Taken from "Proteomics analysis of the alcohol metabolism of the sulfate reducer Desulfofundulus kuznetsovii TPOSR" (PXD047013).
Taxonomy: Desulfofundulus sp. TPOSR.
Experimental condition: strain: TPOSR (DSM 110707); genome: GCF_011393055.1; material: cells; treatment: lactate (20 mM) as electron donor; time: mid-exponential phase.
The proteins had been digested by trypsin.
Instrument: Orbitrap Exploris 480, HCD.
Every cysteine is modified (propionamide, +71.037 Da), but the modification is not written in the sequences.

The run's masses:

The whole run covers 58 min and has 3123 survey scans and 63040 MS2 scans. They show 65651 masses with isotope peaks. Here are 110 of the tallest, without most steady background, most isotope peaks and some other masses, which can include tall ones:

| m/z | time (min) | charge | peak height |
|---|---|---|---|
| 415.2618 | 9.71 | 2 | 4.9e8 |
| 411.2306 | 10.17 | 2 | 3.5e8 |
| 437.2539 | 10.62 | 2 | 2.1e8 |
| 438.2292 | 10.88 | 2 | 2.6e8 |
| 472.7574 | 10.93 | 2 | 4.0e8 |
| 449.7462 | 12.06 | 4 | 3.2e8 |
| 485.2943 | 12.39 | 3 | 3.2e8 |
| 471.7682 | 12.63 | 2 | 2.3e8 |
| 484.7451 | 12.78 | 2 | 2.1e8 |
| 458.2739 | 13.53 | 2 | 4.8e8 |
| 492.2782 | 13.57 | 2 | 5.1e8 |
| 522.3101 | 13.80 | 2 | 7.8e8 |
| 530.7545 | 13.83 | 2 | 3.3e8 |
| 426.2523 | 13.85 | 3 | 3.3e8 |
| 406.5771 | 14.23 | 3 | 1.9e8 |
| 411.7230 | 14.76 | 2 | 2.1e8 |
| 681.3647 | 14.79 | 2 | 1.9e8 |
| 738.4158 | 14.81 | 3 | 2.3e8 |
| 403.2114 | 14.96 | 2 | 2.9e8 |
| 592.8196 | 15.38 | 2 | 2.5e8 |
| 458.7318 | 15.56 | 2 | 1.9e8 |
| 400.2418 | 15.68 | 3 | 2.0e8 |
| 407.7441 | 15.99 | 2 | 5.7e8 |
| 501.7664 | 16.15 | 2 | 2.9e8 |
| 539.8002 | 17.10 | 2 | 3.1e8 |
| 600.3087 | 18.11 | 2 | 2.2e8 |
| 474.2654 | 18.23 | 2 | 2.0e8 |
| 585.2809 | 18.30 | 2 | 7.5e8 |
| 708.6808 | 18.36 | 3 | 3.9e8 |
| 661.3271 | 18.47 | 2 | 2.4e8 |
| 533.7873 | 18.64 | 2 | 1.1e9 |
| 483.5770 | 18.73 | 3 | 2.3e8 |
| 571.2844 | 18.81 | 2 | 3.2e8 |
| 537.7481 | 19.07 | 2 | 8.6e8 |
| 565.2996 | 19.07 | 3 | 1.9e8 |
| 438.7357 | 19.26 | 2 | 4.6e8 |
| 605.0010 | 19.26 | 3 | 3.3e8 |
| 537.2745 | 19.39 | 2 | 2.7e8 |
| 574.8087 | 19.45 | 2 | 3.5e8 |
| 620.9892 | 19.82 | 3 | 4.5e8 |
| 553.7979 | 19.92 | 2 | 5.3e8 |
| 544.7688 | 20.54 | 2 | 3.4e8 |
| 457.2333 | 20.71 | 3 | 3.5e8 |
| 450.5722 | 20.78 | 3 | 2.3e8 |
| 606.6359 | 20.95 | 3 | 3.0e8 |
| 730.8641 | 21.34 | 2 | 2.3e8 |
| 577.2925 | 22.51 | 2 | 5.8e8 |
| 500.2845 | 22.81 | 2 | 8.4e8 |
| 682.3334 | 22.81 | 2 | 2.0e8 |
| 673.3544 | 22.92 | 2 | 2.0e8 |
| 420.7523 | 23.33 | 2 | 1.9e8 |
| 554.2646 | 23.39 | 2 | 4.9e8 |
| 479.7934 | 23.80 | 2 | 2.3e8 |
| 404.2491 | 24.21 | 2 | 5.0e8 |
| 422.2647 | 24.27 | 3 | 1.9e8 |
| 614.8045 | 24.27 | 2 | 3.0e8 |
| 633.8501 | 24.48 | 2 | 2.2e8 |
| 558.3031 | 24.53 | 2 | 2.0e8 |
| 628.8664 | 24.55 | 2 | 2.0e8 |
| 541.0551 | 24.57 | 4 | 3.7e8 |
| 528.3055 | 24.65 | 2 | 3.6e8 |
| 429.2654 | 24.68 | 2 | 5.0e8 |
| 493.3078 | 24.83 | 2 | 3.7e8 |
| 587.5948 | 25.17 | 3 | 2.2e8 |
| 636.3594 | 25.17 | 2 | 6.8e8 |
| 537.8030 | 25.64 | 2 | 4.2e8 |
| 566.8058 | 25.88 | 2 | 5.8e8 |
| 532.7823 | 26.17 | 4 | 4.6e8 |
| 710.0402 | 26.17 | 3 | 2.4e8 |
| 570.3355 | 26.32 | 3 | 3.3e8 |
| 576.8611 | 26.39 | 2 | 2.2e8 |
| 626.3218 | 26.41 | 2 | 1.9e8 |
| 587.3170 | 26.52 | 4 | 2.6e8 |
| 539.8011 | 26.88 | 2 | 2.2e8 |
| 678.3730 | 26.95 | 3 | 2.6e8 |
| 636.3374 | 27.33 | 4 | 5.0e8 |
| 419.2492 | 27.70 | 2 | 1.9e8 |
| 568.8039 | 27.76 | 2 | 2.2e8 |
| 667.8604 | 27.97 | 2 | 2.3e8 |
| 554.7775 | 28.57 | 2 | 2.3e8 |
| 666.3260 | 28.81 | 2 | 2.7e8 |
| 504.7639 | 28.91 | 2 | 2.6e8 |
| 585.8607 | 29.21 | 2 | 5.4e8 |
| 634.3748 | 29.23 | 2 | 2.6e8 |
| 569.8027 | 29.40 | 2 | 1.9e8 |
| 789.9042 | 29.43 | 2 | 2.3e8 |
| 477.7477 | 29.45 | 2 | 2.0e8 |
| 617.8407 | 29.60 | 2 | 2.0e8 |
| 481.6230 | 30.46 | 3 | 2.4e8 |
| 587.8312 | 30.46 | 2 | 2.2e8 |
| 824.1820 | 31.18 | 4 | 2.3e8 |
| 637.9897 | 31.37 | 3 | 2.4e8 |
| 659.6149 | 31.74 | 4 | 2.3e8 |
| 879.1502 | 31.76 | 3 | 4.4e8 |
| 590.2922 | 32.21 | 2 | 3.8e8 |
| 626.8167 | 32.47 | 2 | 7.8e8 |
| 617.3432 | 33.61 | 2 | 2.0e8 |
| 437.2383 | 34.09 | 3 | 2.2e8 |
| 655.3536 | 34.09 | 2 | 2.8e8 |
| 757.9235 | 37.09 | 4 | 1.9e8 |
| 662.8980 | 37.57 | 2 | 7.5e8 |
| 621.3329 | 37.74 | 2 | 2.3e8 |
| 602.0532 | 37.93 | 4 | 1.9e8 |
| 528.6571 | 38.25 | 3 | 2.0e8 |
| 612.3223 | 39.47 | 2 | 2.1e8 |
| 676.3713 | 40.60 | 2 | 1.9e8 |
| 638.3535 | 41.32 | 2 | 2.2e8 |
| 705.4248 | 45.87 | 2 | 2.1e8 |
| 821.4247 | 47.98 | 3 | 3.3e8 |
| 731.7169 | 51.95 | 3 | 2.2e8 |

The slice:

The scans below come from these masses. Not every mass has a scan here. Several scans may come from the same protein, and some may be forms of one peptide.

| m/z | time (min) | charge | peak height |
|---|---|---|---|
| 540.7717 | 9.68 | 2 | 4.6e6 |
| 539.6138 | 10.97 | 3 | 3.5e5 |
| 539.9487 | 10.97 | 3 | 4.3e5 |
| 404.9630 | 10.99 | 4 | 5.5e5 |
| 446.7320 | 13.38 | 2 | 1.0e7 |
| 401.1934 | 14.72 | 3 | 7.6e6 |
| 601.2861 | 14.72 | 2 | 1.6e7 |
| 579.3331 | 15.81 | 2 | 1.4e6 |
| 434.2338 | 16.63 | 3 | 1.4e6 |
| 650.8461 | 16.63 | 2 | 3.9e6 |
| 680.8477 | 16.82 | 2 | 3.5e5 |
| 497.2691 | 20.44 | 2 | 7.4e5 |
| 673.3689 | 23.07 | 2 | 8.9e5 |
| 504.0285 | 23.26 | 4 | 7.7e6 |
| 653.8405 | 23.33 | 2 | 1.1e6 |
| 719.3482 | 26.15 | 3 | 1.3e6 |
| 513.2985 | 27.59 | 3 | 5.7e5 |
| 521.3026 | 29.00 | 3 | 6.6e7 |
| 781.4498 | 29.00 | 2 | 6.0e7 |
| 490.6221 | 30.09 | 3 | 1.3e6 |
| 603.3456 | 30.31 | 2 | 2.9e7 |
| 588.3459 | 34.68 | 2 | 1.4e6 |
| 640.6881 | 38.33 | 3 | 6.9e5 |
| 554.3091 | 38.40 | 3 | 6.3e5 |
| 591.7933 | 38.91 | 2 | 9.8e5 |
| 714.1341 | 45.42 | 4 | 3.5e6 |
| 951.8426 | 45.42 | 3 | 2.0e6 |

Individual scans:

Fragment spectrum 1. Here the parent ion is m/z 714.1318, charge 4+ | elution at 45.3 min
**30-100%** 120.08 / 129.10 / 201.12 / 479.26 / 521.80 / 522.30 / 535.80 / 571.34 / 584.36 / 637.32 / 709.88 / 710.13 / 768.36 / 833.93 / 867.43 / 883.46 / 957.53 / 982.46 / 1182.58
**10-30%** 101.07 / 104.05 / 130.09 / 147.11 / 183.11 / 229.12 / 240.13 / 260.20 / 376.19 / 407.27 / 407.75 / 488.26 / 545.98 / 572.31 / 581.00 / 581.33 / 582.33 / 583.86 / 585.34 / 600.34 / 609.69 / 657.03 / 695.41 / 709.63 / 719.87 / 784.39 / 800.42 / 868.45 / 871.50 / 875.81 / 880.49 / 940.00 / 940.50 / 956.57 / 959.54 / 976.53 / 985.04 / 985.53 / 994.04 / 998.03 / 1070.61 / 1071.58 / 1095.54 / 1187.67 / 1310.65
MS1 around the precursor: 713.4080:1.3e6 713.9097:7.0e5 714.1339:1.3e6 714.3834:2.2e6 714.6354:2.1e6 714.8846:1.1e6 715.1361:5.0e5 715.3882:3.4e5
Fragment assignments:
y1 +K 147.11
y2 +L 260.20
y3 +F 407.27
y4 +D 522.30
y5 +D 637.32
y6 +M 768.36
y7 +V 867.43
y8 +D 982.46
y9 +I 1095.54
y10 +S 1182.58
y11 +Q 1310.65
y12²⁺ +K 719.87
y13²⁺ +E 784.39
y14²⁺ +V 833.93
y15²⁺ +V 883.46
y16²⁺ +L 940.00
y22³⁺ 875.81
b2 +EV 229.12
b5 +KDK 600.34
b8²⁺ +IFD 488.26
b10 +LV 1187.67
b17²⁺ 994.04
y1-H2O 129.10
y1-NH3 130.09
b5-H2O 582.33
b6-H2O 695.41
b8-H2O²⁺ 479.26
b9-H2O 1070.61
b9-NH3 1071.58
b9-H2O²⁺ 535.80
b10-H2O²⁺ 585.34
b17-H2O²⁺ 985.04
b17-NH3²⁺ 985.53
a2 201.12
precursor-H2O⁴⁺ 709.63
precursor-NH3⁴⁺ 709.88
IFD internal 376.19
imm. Q 101.07
imm. M 104.05
imm. F 120.08
precursor-NH3⁴⁺ M+1 710.13
y16²⁺ M+1 940.50
Suggested sequence: EVKDKIFDLVVEKQSIDVMDDFLK (99%)
Protein: Uncharacterized protein (SAMN02745219_03056, A0A1M6L4V5, Desulfofundulus thermosubterraneus)

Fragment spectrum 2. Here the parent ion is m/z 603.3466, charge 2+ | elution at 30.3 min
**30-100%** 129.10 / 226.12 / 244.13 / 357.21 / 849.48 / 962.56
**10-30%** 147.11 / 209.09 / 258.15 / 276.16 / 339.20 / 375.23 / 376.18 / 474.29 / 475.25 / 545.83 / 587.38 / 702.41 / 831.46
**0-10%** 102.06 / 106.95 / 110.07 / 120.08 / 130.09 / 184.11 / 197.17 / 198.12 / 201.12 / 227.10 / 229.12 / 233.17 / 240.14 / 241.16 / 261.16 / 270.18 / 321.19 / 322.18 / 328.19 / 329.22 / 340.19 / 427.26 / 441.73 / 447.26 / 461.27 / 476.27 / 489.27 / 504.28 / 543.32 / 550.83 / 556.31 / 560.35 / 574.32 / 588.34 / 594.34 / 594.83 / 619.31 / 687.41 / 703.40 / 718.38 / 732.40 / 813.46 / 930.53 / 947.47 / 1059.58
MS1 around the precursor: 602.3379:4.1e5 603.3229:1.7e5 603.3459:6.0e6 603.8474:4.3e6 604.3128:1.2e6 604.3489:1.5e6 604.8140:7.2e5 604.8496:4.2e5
Fragment assignments:
y1 +K 147.11
y2 +E 276.16
y3 +V 375.23
y4 +V 474.29
y5 +L 587.38
y6 +D 702.41
y7 +F 849.48
y8 +I 962.56
y9²⁺ +K 545.83
b2 +DK 244.13
b3 +I 357.21
b4 +F 504.28
b5 +D 619.31
b6 +L 732.40
b7 +V 831.46
b8 +V 930.53
b9 +E 1059.58
y1-H2O 129.10
y1-NH3 130.09
y2-H2O 258.15
b2-H2O 226.12
b3-H2O 339.20
b3-NH3 340.19
b7-H2O 813.46
a3 329.22
precursor-H2O²⁺ 594.34
precursor-NH3²⁺ 594.83
DL-CO internal 201.12
DL internal 229.12
IF-CO internal 233.17
IF internal 261.16
DLV internal 328.19
DLVV internal 427.26
FDLV internal 475.25
IFDL internal 489.27
imm. E 102.06
imm. F 120.08
Suggested sequence: DKIFDLVVEK (99%)
Protein: Uncharacterized protein (SAMN02745219_03056, A0A1M6L4V5, Desulfofundulus thermosubterraneus)

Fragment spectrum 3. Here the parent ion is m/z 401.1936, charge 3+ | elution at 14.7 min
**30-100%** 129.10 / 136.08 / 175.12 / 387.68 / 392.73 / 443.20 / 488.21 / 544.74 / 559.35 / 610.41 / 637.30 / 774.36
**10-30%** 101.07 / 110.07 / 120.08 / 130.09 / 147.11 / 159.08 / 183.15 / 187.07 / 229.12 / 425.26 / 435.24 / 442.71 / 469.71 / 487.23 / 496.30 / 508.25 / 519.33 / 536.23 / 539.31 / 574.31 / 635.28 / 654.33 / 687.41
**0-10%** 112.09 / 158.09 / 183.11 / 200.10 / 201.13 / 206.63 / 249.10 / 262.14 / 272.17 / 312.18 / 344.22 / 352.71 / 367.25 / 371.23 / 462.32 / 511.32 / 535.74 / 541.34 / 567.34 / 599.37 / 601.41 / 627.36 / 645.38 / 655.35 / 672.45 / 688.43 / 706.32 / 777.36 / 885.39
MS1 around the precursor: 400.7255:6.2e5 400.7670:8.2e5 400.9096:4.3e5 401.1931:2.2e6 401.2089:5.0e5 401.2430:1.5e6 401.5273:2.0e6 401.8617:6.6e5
Fragment assignments:
y1 +R 175.12
y4 +DAF 508.25
y5 +E 637.30
y6 +H 774.36
y6²⁺ 387.68
y8²⁺ +AQ 487.23
y9²⁺ +D 544.74
b2 +ID 229.12
y1-NH3 158.09
y7-NH3 885.39
y7-H2O²⁺ 442.71
y7-NH3²⁺ 443.20
y9-H2O²⁺ 535.74
y9-NH3²⁺ 536.23
a2 201.13
DA-CO internal 159.08
DA internal 187.07
AQ internal 200.10
imm. Q 101.07
imm. H 110.07
imm. R-NH3 112.09
imm. F 120.08
Suggested sequence: IDAQHEDAFR (99%)
Protein: UPF0237 protein SAMN02745219_00113 (SAMN02745219_00113, A0A1M6AEG9, Desulfofundulus thermosubterraneus)

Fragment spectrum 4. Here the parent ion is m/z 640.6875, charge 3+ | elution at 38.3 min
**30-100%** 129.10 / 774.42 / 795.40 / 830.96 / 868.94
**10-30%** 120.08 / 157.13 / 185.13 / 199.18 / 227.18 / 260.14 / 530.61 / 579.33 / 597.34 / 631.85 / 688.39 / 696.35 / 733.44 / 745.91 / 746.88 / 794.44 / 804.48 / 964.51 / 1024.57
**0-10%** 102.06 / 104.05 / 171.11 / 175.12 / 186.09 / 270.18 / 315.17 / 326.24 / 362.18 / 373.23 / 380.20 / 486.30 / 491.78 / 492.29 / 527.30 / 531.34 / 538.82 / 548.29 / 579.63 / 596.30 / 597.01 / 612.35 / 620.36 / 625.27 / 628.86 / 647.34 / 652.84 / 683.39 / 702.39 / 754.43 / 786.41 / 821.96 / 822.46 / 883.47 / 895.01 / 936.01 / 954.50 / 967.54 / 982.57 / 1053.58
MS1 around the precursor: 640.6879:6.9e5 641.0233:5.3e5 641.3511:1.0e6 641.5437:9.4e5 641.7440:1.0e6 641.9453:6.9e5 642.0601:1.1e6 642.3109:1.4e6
Fragment assignments:
y1 +R 175.12
y4 +RLS 531.34
y9²⁺ 538.82
y11²⁺ +GE 631.85
y12²⁺ +L 688.39
y13²⁺ +D 745.91
y14²⁺ +G 774.42
y15²⁺ +L 830.96
y16²⁺ +K 895.01
y16³⁺ 597.01
b2 +MK 260.14
b3 +L 373.23
y15-H2O²⁺ 821.96
imm. E 102.06
imm. M 104.05
imm. F 120.08
y16³⁺ M+1 597.34
Suggested sequence: MKLGDLGEFGIIDRLSR (99%)
Protein: Thiamine-monophosphate kinase (thiL, A0A1M6JM03, Desulfofundulus thermosubterraneus)
Likely co-fragmented peptide: SGIGYALQVAFR, charge 2, m/z 641.36; its peaks: b4 315.17, y4 492.29, y5 620.36, y6 733.44, y7 804.48, y8 967.54, y9 1024.57

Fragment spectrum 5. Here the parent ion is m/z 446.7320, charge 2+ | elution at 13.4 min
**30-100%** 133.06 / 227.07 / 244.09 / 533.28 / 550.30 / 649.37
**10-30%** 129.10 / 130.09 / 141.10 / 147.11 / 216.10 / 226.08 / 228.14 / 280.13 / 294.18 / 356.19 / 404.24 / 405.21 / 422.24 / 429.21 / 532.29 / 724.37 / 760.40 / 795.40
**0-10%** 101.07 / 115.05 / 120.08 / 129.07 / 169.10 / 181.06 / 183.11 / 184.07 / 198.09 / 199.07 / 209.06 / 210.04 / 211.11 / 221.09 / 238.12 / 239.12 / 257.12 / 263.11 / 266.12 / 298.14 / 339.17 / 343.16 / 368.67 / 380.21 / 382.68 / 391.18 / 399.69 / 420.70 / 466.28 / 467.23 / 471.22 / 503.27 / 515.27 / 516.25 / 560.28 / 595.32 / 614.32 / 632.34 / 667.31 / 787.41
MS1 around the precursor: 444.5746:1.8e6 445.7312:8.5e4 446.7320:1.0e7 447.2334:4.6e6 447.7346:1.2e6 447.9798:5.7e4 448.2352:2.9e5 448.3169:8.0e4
Fragment assignments:
y1 +K 147.11
y2 +F 294.18
y3 +Q 422.24
y4 +Q 550.30
y5 +V 649.37
b2 +DQ 244.09
b3 +V 343.16
b4 +Q 471.22
y1-H2O 129.10
y1-NH3 130.09
y3-NH3 405.21
y4-H2O 532.29
y4-NH3 533.28
y5-NH3 632.34
y6-NH3 760.40
b2-H2O 226.08
b2-NH3 227.07
a2 216.10
QV internal 228.14
QQ internal 257.12
QVQ internal 356.19
VQQF internal 503.27
imm. Q 101.07
imm. F 120.08
Suggested sequence: DQVQQFK (99%)
Protein: Tryptophan--tRNA ligase (SAMN02745219_01995, A0A1M6HEV4, Desulfofundulus thermosubterraneus)

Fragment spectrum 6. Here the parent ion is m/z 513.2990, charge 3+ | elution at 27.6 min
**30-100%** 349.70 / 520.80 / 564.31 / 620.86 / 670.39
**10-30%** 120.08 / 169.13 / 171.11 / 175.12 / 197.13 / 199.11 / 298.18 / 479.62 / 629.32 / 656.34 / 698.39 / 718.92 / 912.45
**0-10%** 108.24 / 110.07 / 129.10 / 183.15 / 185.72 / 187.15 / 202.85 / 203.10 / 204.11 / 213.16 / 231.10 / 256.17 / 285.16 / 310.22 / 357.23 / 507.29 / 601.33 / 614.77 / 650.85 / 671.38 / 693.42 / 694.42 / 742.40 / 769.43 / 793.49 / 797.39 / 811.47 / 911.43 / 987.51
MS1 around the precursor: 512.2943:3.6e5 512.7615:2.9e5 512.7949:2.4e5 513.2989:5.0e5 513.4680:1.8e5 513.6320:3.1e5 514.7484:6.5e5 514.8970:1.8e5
Fragment assignments:
y1 +R 175.12
y9²⁺ 520.80
y10²⁺ +S 564.31
y11²⁺ +L 620.86
y12²⁺ +V 670.39
y13²⁺ +P 718.92
y13³⁺ 479.62
b2 +TP 199.11
b3 +V 298.18
a2 171.11
precursor-H2O³⁺ 507.29
PV-CO internal 169.13
PV internal 197.13
VL internal 213.16
ALA internal 256.17
PVL internal 310.22
Suggested sequence: TPVLSPALAEVERR (90%)
Protein: protein-tyrosine-phosphatase (SAMN02745219_02309, A0A1M6IEX2, Desulfofundulus thermosubterraneus)

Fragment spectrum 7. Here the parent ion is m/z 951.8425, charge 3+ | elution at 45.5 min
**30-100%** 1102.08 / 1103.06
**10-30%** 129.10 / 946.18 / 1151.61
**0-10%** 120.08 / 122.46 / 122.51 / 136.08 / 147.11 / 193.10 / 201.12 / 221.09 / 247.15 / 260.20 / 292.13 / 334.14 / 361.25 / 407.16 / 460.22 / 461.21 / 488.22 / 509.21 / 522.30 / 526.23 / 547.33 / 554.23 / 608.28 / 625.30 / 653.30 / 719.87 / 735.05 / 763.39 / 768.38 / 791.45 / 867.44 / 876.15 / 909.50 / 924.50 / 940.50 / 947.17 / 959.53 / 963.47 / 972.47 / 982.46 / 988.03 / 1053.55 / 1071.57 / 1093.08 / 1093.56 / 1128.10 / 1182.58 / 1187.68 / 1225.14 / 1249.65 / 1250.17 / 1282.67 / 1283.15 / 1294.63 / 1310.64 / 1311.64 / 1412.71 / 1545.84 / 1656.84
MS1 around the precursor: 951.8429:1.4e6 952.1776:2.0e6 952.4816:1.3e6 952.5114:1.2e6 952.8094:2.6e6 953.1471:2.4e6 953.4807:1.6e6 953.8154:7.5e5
The same neutral mass as scan 1, in a different charge state and at about the same time. Shared peaks include that scan's y2, y4, y6, y7, y8, y10, y11 and y12²⁺.
Fragment assignments:
y1 +K 147.11
y2 +L 260.20
y4 +DF 522.30
y6 +MD 768.38
y7 +V 867.44
y8 +D 982.46
y10 +SI 1182.58
y11 +Q 1310.64
y12²⁺ +K 719.87
b10 1187.68
y1-H2O 129.10
b9-NH3 1071.57
a2 201.12
precursor-NH3³⁺ 946.18
imm. F 120.08
y11 M+1 1311.64
Suggested sequence: EVKDKIFDLVVEKQSIDVMDDFLK (90%)
Protein: Uncharacterized protein (SAMN02745219_03056, A0A1M6L4V5, Desulfofundulus thermosubterraneus)
Likely co-fragmented peptide: GYADFVPMGASTIPLRGSEDIMWTIK, charge 3, m/z 952.48; its peaks: b2 221.09, b3 292.13, y3 361.25, b4 407.16, y4 547.33, b5 554.23, b6 653.30, y6 791.45

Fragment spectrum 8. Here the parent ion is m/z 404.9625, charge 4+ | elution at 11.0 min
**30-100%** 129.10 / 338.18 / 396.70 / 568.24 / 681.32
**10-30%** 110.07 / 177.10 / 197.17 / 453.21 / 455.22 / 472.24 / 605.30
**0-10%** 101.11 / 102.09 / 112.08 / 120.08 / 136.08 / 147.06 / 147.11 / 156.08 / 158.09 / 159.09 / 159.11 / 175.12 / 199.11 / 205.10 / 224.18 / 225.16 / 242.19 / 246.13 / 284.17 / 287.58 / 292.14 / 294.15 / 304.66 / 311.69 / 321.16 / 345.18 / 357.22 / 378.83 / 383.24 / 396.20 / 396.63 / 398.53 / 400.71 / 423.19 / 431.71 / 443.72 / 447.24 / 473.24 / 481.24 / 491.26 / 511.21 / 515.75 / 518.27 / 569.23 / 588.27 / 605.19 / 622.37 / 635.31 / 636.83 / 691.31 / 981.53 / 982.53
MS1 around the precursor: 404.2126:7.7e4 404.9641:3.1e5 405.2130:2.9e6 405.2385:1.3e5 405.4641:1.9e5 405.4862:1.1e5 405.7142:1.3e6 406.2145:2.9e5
Fragment assignments:
y1 +K 147.11
y2 +H 284.17
y3 +V 383.24
y8 981.53
y8²⁺ 491.26
y11²⁺ +PGH 636.83
b3 +KTD 345.18
b8²⁺ 431.71
b9²⁺ +V 481.24
b9³⁺ 321.16
y1-H2O 129.10
b8-NH3²⁺ 423.19
b9-H2O²⁺ 472.24
a1 101.11
precursor-NH3⁴⁺ 400.71
imm. H 110.07
Suggested sequence: KTDPGHPEVCVVHK (90%)
Protein: Tryptophan--tRNA ligase (SAMN02745219_01995, A0A1M6HEV4, Desulfofundulus thermosubterraneus)

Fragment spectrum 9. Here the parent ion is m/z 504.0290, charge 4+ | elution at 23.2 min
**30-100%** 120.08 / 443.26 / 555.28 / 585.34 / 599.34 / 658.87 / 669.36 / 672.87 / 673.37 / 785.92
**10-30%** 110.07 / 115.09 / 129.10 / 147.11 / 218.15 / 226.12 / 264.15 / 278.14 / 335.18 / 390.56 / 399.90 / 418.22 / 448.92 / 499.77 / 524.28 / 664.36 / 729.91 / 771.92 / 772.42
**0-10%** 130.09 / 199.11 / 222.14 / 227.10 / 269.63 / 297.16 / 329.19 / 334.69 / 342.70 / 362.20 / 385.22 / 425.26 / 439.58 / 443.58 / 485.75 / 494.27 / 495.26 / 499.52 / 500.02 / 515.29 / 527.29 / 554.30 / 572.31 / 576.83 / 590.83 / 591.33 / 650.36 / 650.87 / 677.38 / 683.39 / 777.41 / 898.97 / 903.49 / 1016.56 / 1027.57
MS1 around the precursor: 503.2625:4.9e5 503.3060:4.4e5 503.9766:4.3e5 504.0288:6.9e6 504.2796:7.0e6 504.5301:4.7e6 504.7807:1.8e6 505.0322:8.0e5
Fragment assignments:
y1 +K 147.11
y2 +A 218.15
y4 +PQ 443.26
y4²⁺ 222.14
y5 +E 572.31
y6 +P 669.36
y6²⁺ 335.18
y11²⁺ 673.37
y12²⁺ +L 729.91
b3 +RFN 418.22
b4 +H 555.28
b4²⁺ 278.14
b5²⁺ +L 334.69
b7²⁺ +YR 494.27
b8³⁺ +P 362.20
b9²⁺ +I 599.34
b9³⁺ 399.90
b10²⁺ +F 672.87
b10³⁺ 448.92
b12²⁺ +PE 785.92
b12³⁺ 524.28
y1-H2O 129.10
y1-NH3 130.09
y3-NH3 329.19
y5-H2O 554.30
b4-NH3²⁺ 269.63
b7-NH3²⁺ 485.75
b9-NH3²⁺ 590.83
b10-NH3²⁺ 664.36
b12-NH3²⁺ 777.41
a4 527.29
precursor-H2O⁴⁺ 499.52
precursor-NH3⁴⁺ 499.77
PE-CO internal 199.11
PQ internal 226.12
PE internal 227.10
PQA internal 297.16
imm. H 110.07
imm. F 120.08
precursor-NH3⁴⁺ M+1 500.02
b9-NH3²⁺ M+1 591.33
Suggested sequence: RFNHLYRPIFPEPQAK (99%)
Protein: Tryptophan--tRNA ligase (SAMN02745219_01995, A0A1M6HEV4, Desulfofundulus thermosubterraneus)

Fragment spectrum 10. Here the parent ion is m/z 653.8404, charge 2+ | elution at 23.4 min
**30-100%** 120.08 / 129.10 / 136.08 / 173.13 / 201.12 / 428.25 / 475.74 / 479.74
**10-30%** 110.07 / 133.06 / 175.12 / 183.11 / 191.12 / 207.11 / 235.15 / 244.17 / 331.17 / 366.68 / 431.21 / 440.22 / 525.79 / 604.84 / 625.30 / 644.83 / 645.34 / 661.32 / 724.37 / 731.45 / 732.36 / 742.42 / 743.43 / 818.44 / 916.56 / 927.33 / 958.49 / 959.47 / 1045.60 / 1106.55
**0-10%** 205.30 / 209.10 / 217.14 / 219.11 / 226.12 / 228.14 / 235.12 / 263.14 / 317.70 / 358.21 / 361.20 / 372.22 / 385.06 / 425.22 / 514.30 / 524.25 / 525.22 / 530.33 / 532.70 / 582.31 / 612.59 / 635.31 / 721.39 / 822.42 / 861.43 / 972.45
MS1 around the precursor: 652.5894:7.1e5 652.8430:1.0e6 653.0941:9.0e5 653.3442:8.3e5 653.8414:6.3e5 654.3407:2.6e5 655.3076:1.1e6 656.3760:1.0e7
Fragment assignments:
y1 +R 175.12
y3 +SY 425.22
y5 +AE 625.30
y6 +V 724.37
y7 +H 861.43
y7²⁺ 431.21
y8 +P 958.49
y8²⁺ 479.74
b2 +VT 201.12
b5 +FPH 582.31
b2-H2O 183.11
b9-H2O²⁺ 475.74
a2 173.13
precursor-NH3²⁺ 644.83
imm. H 110.07
imm. F 120.08
imm. Y 136.08
Suggested sequence: VTFPHVAESYR picked at isotope +1 (99%)
Protein: Predicted nucleotide-binding protein, sugar kinase/HSP70/actin superfamily (SAMN02745219_03171, A0A1M6LKE8, Desulfofundulus thermosubterraneus)

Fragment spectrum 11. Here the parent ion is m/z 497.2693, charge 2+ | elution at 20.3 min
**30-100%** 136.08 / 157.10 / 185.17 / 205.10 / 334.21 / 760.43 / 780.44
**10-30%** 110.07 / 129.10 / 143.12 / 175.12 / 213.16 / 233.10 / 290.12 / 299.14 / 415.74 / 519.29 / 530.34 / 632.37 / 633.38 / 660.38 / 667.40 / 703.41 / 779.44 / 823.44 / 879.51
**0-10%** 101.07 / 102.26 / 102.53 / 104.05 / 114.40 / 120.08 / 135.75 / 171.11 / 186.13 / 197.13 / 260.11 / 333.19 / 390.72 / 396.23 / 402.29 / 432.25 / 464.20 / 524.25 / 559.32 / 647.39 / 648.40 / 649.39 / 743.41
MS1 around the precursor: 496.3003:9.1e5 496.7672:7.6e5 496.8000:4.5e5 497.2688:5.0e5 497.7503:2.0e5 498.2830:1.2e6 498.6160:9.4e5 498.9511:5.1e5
Fragment assignments: no ion series assigned
Suggested sequence: unidentified

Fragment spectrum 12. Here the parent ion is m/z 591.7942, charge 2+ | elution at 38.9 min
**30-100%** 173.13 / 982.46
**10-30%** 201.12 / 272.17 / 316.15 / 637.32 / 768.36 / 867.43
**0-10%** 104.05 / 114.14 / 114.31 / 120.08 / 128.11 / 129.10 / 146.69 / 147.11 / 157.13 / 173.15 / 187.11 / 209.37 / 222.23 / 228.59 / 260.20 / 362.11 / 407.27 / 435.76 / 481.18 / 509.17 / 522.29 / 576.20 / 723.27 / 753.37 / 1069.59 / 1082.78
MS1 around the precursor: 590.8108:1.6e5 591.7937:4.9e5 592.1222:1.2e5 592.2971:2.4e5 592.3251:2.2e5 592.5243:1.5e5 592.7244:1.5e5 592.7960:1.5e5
Compared with scan 1, this peptide measures about 1670.92 Da lighter. Recurring here: scan 1's y1, y2, y3, y5, y6, y7 and y8.
Fragment assignments:
y1 +K 147.11
y2 +L 260.20
y3 +F 407.27
y5 +DD 637.32
y6 +M 768.36
y7 +V 867.43
y8 +D 982.46
b2 +SI 201.12
b3 +D 316.15
y1-H2O 129.10
a2 173.13
MDD internal 362.11
MDDF internal 509.17
imm. M 104.05
imm. F 120.08
Suggested sequence: SIDVMDDFLK (99%)
Protein: Uncharacterized protein (SAMN02745219_03056, A0A1M6L4V5, Desulfofundulus thermosubterraneus)

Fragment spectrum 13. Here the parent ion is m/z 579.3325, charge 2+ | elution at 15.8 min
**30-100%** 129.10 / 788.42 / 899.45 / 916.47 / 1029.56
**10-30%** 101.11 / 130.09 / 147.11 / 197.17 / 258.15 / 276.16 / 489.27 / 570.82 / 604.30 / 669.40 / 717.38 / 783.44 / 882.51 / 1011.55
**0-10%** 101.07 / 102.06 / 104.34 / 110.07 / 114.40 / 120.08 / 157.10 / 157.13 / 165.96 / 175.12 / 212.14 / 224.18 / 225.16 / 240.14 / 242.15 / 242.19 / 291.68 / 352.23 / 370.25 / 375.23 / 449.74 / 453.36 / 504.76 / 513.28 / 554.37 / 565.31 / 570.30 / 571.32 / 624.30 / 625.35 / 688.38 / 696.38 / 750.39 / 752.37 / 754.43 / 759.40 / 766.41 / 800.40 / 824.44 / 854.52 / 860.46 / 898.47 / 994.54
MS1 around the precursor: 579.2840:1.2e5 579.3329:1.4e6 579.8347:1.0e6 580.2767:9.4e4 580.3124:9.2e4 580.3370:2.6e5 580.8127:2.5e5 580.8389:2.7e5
Fragment assignments:
y1 +K 147.11
y2 +E 276.16
y3 +V 375.23
y4 +N 489.27
y5 +D 604.30
y6 +L 717.38
y7 +A 788.42
y8 +Q 916.47
y9 +L 1029.56
b2 +KL 242.19
b3 +Q 370.25
b5 +AL 554.37
b6 +D 669.40
b7 +N 783.44
b8 +V 882.51
b9 +E 1011.55
y1-H2O 129.10
y1-NH3 130.09
y2-H2O 258.15
y8-H2O 898.47
y8-NH3 899.45
y8-H2O²⁺ 449.74
b2-H2O 224.18
b2-NH3 225.16
b3-H2O 352.23
b7-NH3 766.41
a1 101.11
precursor-NH3²⁺ 570.82
LQ internal 242.15
imm. Q 101.07
imm. E 102.06
Suggested sequence: KLQALDNVEK (99%)
Protein: Predicted nucleotide-binding protein, sugar kinase/HSP70/actin superfamily (SAMN02745219_03171, A0A1M6LKE8, Desulfofundulus thermosubterraneus)

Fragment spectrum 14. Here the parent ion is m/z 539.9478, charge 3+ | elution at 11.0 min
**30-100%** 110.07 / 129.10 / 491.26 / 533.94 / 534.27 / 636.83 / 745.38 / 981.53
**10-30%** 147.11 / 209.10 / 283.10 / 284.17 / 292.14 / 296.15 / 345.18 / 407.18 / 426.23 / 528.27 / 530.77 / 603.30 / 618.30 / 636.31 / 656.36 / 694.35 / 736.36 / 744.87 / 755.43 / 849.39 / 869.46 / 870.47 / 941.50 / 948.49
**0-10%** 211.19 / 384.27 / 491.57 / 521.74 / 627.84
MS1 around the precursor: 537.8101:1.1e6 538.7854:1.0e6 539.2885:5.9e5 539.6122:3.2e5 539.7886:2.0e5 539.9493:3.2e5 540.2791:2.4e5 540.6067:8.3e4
Fragment assignments:
y1 +K 147.11
y2 +H 284.17
y5 +CVV 656.36
y6 +V 755.43
y8 +PE 981.53
y8²⁺ 491.26
y11²⁺ +PGH 636.83
y12²⁺ +D 694.35
y13²⁺ +T 744.87
b3 +KTD 345.18
b6 +PGH 636.31
y1-H2O 129.10
y13-NH3²⁺ 736.36
b6-H2O 618.30
precursor-NH3³⁺ 533.94
PGH internal 292.14
imm. H 110.07
precursor-NH3³⁺ M+1 534.27
y13²⁺ M+1 745.38
Suggested sequence: KTDPGHPEVCVVHK picked at isotope +1 (99%)
Protein: Tryptophan--tRNA ligase (SAMN02745219_01995, A0A1M6HEV4, Desulfofundulus thermosubterraneus)

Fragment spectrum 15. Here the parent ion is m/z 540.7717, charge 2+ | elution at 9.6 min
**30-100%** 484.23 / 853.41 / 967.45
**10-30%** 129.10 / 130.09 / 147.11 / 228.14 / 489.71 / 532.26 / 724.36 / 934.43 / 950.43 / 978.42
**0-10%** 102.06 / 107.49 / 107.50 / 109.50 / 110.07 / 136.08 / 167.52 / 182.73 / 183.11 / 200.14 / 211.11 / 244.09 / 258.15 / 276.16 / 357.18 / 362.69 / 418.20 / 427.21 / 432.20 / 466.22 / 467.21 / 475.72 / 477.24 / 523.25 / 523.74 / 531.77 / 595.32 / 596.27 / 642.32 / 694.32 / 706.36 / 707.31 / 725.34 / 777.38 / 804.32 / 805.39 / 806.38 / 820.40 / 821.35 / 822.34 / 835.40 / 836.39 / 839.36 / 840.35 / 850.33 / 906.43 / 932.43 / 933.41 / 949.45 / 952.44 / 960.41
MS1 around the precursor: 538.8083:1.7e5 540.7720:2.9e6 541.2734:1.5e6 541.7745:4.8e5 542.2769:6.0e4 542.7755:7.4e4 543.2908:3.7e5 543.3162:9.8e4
Fragment assignments:
y1 +K 147.11
y2 +E 276.16
y4 +RY 595.32
y5 +E 724.36
y5²⁺ 362.69
y6 +E 853.41
y6²⁺ 427.21
y7 +N 967.45
y7²⁺ 484.23
b2 +IN 228.14
b3 +E 357.18
b5 +ER 642.32
b6 +Y 805.39
b7 +E 934.43
y1-H2O 129.10
y1-NH3 130.09
y2-H2O 258.15
y5-H2O 706.36
y6-H2O 835.40
y6-NH3 836.39
y6-H2O²⁺ 418.20
y7-H2O 949.45
y7-NH3 950.43
y7-NH3²⁺ 475.72
b2-NH3 211.11
a2 200.14
a7 906.43
precursor-H2O²⁺ 531.77
precursor-NH3²⁺ 532.26
NE internal 244.09
imm. E 102.06
imm. Y 136.08
Suggested sequence: INEERYEK (99%)
Protein: Uncharacterized protein (SAMN02745219_03056, A0A1M6L4V5, Desulfofundulus thermosubterraneus)

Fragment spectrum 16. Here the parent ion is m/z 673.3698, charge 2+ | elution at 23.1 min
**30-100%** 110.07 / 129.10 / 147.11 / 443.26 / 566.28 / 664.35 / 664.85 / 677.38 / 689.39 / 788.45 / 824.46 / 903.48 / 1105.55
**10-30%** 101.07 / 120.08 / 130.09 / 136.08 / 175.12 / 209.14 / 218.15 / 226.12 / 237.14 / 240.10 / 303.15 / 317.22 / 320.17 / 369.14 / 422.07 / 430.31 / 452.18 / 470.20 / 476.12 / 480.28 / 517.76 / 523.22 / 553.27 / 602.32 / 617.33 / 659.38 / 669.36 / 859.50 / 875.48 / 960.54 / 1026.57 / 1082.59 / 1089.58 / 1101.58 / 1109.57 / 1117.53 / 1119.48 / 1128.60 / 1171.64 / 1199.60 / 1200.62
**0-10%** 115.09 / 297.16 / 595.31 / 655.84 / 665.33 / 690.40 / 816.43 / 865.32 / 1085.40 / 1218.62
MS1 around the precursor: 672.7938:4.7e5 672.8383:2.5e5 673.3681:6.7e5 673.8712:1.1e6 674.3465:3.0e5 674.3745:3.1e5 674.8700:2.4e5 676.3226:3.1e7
Against scan 9, the neutral mass is about 667.36 Da lighter. Shared peaks include that scan's y1, y2, y4 and y6.
Fragment assignments:
y1 +K 147.11
y2 +A 218.15
y4 +PQ 443.26
y6 +PE 669.36
y7 +F 816.43
y9 +PI 1026.57
b2 +YR 320.17
b5 +PIF 677.38
b7 +PE 903.48
b9 +PQ 1128.60
b10 +A 1199.60
y1-H2O 129.10
y1-NH3 130.09
b2-NH3 303.15
b5-H2O 659.38
a7 875.48
precursor-H2O²⁺ 664.35
precursor-NH3²⁺ 664.85
PQA internal 297.16
imm. Q 101.07
imm. F 120.08
imm. Y 136.08
Suggested sequence: YRPIFPEPQAK (99%)
Protein: Tryptophan--tRNA ligase (SAMN02745219_01995, A0A1M6HEV4, Desulfofundulus thermosubterraneus)

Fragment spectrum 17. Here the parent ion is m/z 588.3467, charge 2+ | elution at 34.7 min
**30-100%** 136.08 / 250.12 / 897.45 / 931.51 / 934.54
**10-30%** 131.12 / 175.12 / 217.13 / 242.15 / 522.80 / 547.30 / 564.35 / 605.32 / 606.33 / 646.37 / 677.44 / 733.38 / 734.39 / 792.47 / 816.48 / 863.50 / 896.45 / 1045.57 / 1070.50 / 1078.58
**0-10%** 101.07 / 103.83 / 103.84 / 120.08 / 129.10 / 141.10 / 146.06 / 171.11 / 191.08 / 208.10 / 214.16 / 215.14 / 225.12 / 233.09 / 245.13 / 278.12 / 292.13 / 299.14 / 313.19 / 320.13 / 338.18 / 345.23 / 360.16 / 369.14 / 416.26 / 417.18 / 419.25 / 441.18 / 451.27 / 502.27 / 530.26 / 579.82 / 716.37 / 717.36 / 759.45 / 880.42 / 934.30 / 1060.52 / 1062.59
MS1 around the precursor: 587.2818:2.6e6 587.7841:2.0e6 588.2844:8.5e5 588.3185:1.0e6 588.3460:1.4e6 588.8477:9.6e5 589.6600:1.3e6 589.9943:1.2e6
Fragment assignments:
y1 +R 175.12
y2 +Y 338.18
y3 +L 451.27
y4 +L 564.35
y5 +I 677.44
y6 +D 792.47
y7 +A 863.50
y8 +A 934.54
y9 +Q 1062.59
b2 +LQ 242.15
b3 +A 313.19
y9-NH3 1045.57
y9-H2O²⁺ 522.80
b2-NH3 225.12
a2 214.16
imm. Q 101.07
imm. Y 136.08
Suggested sequence: LQAADILLYR (99%)
Protein: Tryptophan--tRNA ligase (SAMN02745219_01995, A0A1M6HEV4, Desulfofundulus thermosubterraneus)

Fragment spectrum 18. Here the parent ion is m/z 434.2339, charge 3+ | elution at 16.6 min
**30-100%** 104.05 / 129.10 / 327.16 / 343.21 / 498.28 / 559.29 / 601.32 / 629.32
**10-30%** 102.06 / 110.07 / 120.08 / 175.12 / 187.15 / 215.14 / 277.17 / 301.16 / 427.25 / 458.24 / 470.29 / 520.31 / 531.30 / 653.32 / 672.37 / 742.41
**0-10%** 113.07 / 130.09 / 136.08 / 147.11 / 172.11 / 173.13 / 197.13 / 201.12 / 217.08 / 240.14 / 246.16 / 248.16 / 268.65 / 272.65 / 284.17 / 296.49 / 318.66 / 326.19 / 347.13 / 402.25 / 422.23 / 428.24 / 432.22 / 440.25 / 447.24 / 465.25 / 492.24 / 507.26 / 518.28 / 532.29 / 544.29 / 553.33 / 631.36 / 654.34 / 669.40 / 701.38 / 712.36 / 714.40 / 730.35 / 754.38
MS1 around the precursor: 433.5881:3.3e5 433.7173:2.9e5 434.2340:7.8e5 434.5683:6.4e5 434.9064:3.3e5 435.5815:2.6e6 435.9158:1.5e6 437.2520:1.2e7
Fragment assignments:
y1 +R 175.12
y2 +A 246.16
y3 +P 343.21
y3²⁺ 172.11
y4 +D 458.24
y5 +T 559.29
y6 +I 672.37
y10²⁺ 544.29
b4 427.25
b5 +A 498.28
b6 +M 629.32
b7 +I 742.41
b8²⁺ +T 422.23
y3-NH3 326.19
a5 470.29
precursor-H2O³⁺ 428.24
IT-CO internal 187.15
IT-H2O internal 197.13
IT internal 215.14
TD internal 217.08
imm. M 104.05
Suggested sequence: GRVNAMITDPAR (99%)
Protein: Tryptophan--tRNA ligase (SAMN02745219_01995, A0A1M6HEV4, Desulfofundulus thermosubterraneus)

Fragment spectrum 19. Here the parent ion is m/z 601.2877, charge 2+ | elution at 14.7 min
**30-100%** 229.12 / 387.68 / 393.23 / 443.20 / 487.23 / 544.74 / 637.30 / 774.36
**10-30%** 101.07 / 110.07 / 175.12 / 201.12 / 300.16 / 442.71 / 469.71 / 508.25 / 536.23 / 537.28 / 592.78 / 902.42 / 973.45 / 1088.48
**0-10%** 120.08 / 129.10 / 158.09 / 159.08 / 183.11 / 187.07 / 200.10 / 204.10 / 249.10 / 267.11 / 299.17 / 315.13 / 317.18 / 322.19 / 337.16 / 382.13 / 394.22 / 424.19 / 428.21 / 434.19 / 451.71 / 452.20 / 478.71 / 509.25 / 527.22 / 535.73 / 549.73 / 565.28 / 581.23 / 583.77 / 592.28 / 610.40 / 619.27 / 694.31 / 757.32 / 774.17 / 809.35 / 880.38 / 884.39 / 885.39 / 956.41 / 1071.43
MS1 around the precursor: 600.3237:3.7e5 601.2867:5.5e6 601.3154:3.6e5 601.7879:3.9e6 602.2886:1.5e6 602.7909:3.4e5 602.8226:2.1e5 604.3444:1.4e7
Same neutral mass as scan 3, at another charge and at about the same time. Recurring here: that scan's b2, y1, y4, y5, y6, y6²⁺, y8²⁺ and y9²⁺.
Fragment assignments:
y1 +R 175.12
y2 +F 322.19
y3 +A 393.23
y4 +D 508.25
y5 +E 637.30
y6 +H 774.36
y6²⁺ 387.68
y7 +Q 902.42
y7²⁺ 451.71
y8 +A 973.45
y8²⁺ 487.23
y9 +D 1088.48
y9²⁺ 544.74
b2 +ID 229.12
b3 +A 300.16
b4 +Q 428.21
b5 +H 565.28
b7 +ED 809.35
b8 +A 880.38
y1-NH3 158.09
y7-NH3 885.39
y7-H2O²⁺ 442.71
y7-NH3²⁺ 443.20
y8-NH3²⁺ 478.71
y9-H2O²⁺ 535.73
y9-NH3²⁺ 536.23
a2 201.12
a5 537.28
precursor-H2O²⁺ 592.28
precursor-NH3²⁺ 592.78
DA-CO internal 159.08
DA internal 187.07
AQ internal 200.10
HE-H2O internal 249.10
HE internal 267.11
DAQ internal 315.13
imm. Q 101.07
imm. H 110.07
imm. F 120.08
Suggested sequence: IDAQHEDAFR (99%)
Protein: UPF0237 protein SAMN02745219_00113 (SAMN02745219_00113, A0A1M6AEG9, Desulfofundulus thermosubterraneus)

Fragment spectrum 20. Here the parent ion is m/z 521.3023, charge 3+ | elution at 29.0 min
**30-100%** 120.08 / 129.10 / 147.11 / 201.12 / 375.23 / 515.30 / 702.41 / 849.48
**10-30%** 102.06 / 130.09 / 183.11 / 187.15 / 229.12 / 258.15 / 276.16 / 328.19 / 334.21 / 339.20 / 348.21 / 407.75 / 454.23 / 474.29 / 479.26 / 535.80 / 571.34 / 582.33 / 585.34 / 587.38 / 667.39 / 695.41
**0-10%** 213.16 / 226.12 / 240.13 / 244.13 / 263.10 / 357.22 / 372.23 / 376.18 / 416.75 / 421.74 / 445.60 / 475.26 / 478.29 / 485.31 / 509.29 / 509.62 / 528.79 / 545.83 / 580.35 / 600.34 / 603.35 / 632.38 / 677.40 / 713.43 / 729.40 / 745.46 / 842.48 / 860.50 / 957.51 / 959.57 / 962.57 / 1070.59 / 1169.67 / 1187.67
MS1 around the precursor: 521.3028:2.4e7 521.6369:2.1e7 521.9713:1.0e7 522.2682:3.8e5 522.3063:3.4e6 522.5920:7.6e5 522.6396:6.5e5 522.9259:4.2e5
Against scan 2, this peptide measures about 356.21 Da heavier. Recurring here: that scan's y2, y3, y4, y5, y6, y7, y8 and y9²⁺. Moved by the same mass: that scan's b2 to 600.34 (b5 here), b3 to 713.43 (b6 here), b4 to 860.50 (b7 here), b7 to 1187.67 (b10 here).
Fragment assignments:
y1 +K 147.11
y2 +E 276.16
y3 +V 375.23
y4 +V 474.29
y5 +L 587.38
y6 +D 702.41
y7 +F 849.48
y8 +I 962.57
y9²⁺ +K 545.83
y10²⁺ +D 603.35
y11²⁺ +K 667.39
y12³⁺ +V 478.29
b2 +EV 229.12
b3 +K 357.22
b5 +DK 600.34
b6 +I 713.43
b7 +F 860.50
b10 +DLV 1187.67
y1-H2O 129.10
y1-NH3 130.09
y2-H2O 258.15
b3-H2O 339.20
b4-H2O 454.23
b5-H2O 582.33
b6-H2O 695.41
b6-H2O²⁺ 348.21
b7-H2O 842.48
b7-H2O²⁺ 421.74
b8-H2O 957.51
b8-H2O²⁺ 479.26
b9-H2O 1070.59
b9-H2O²⁺ 535.80
b10-H2O 1169.67
b10-H2O²⁺ 585.34
a1 102.06
a2 201.12
precursor-H2O³⁺ 515.30
LV internal 213.16
KD internal 244.13
FD internal 263.10
DLV internal 328.19
KDK internal 372.23
KDKI internal 485.31
imm. F 120.08
Suggested sequence: EVKDKIFDLVVEK (99%)
Protein: Uncharacterized protein (SAMN02745219_03056, A0A1M6L4V5, Desulfofundulus thermosubterraneus)

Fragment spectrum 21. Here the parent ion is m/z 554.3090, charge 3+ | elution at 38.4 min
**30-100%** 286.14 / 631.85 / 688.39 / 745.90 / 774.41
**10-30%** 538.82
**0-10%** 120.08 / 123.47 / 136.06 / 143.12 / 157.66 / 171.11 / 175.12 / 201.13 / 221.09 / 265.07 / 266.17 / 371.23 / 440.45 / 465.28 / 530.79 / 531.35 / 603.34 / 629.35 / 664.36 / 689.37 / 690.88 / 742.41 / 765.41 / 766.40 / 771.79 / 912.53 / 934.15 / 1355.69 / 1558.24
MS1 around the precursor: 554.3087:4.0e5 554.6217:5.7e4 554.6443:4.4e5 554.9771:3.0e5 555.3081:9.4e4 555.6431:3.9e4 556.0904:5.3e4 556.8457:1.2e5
Against scan 4, the neutral mass is about 259.14 Da lighter. Shared peaks include that scan's y1, y4, y9²⁺, y11²⁺, y12²⁺, y13²⁺ and y14²⁺.
Fragment assignments:
y1 +R 175.12
y4 +RLS 531.35
y4²⁺ 266.17
y8²⁺ 465.28
y9²⁺ +F 538.82
y10²⁺ +E 603.34
y11²⁺ +G 631.85
y12²⁺ +L 688.39
y13²⁺ +D 745.90
y14²⁺ +G 774.41
b2 +LG 171.11
b3 +D 286.14
y5-NH3 629.35
y6-H2O²⁺ 371.23
y8-NH3 912.53
y14-H2O²⁺ 765.41
a2 143.12
LS internal 201.13
imm. F 120.08
Suggested sequence: LGDLGEFGIIDRLSR (99%)
Protein: Thiamine-monophosphate kinase (thiL, A0A1M6JM03, Desulfofundulus thermosubterraneus)

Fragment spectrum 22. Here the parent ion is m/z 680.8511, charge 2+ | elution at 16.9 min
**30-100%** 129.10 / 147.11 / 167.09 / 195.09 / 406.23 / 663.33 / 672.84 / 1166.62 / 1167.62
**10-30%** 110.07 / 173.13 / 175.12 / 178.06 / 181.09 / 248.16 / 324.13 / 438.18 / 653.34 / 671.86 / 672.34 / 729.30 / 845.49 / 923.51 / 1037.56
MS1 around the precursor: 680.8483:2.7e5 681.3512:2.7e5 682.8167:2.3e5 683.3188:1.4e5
Fragment assignments:
y1 +K 147.11
y2 +T 248.16
y4 +GT 406.23
y8 923.51
y9 +N 1037.56
y10 +E 1166.62
b2 +GH 195.09
b3 +E 324.13
b4 +N 438.18
b6 +YQ 729.30
y1-H2O 129.10
a2 167.09
precursor-NH3²⁺ 672.34
imm. H 110.07
y10 M+1 1167.62
Suggested sequence: GHENYQIIGTTK (99%)
Protein: UDP-N-acetylmuramoyl-L-alanyl-D-glutamate--2,6-diaminopimelate ligase (murE, A0A1M6CC27, Desulfofundulus thermosubterraneus)

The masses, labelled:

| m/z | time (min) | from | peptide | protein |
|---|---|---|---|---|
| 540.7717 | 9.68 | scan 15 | INEERYEK | Uncharacterized protein (A0A1M6L4V5) |
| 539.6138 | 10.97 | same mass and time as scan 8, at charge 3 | KTDPGHPEVCVVHK | Tryptophan--tRNA ligase (A0A1M6HEV4) |
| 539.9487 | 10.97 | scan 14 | KTDPGHPEVCVVHK picked at isotope +1 | Tryptophan--tRNA ligase (A0A1M6HEV4) |
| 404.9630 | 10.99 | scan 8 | KTDPGHPEVCVVHK | Tryptophan--tRNA ligase (A0A1M6HEV4) |
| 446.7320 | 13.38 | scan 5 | DQVQQFK | Tryptophan--tRNA ligase (A0A1M6HEV4) |
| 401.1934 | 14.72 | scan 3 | IDAQHEDAFR | UPF0237 protein SAMN02745219_00113 (A0A1M6AEG9) |
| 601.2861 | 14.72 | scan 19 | IDAQHEDAFR | UPF0237 protein SAMN02745219_00113 (A0A1M6AEG9) |
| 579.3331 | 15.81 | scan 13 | KLQALDNVEK | Predicted nucleotide-binding protein, sugar kinase/HSP70/actin superfamily (A0A1M6LKE8) |
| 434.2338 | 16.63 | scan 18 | GRVNAMITDPAR | Tryptophan--tRNA ligase (A0A1M6HEV4) |
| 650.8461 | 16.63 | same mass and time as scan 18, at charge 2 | GRVNAMITDPAR | Tryptophan--tRNA ligase (A0A1M6HEV4) |
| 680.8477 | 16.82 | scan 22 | GHENYQIIGTTK | murE |
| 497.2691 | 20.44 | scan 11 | no label | - |
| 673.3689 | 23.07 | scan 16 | YRPIFPEPQAK | Tryptophan--tRNA ligase (A0A1M6HEV4) |
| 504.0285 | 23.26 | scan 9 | RFNHLYRPIFPEPQAK | Tryptophan--tRNA ligase (A0A1M6HEV4) |
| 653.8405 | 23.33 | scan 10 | VTFPHVAESYR picked at isotope +1 | Predicted nucleotide-binding protein, sugar kinase/HSP70/actin superfamily (A0A1M6LKE8) |
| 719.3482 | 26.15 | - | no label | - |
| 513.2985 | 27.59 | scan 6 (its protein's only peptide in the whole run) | TPVLSPALAEVERR | protein-tyrosine-phosphatase (A0A1M6IEX2) (rests on one peptide) |
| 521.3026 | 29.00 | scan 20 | EVKDKIFDLVVEK | Uncharacterized protein (A0A1M6L4V5) |
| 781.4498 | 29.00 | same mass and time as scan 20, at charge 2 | EVKDKIFDLVVEK | Uncharacterized protein (A0A1M6L4V5) |
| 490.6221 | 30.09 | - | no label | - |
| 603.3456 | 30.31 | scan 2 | DKIFDLVVEK | Uncharacterized protein (A0A1M6L4V5) |
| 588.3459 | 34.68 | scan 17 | LQAADILLYR | Tryptophan--tRNA ligase (A0A1M6HEV4) |
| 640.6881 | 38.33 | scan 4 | MKLGDLGEFGIIDRLSR | thiL |
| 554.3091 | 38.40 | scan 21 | LGDLGEFGIIDRLSR | thiL |
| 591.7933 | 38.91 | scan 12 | SIDVMDDFLK | Uncharacterized protein (A0A1M6L4V5) |
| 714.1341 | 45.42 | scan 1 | EVKDKIFDLVVEKQSIDVMDDFLK | Uncharacterized protein (A0A1M6L4V5) |
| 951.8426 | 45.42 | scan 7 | EVKDKIFDLVVEKQSIDVMDDFLK | Uncharacterized protein (A0A1M6L4V5) |

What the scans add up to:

- Scans 1, 2, 7, 12, 15 and 20: 5 peptides of Uncharacterized protein (SAMN02745219_03056, A0A1M6L4V5, Desulfofundulus thermosubterraneus). These scans cover residues 9-16 and 71-94 of its 96 residues.
- Scans 4 and 21: 2 peptides of Thiamine-monophosphate kinase (thiL, A0A1M6JM03, Desulfofundulus thermosubterraneus). These scans cover residues 1-17 of its 335 residues.
- Scans 5, 8, 9, 14, 16, 17 and 18: 6 peptides of Tryptophan--tRNA ligase (SAMN02745219_01995, A0A1M6HEV4, Desulfofundulus thermosubterraneus). These scans cover residues 112-118, 135-144, 167-182, 216-227 and 230-243 of its 327 residues.
- Scans 10 and 13: 2 peptides of Predicted nucleotide-binding protein, sugar kinase/HSP70/actin superfamily (SAMN02745219_03171, A0A1M6LKE8, Desulfofundulus thermosubterraneus). These scans cover residues 4-14 and 142-151 of its 362 residues.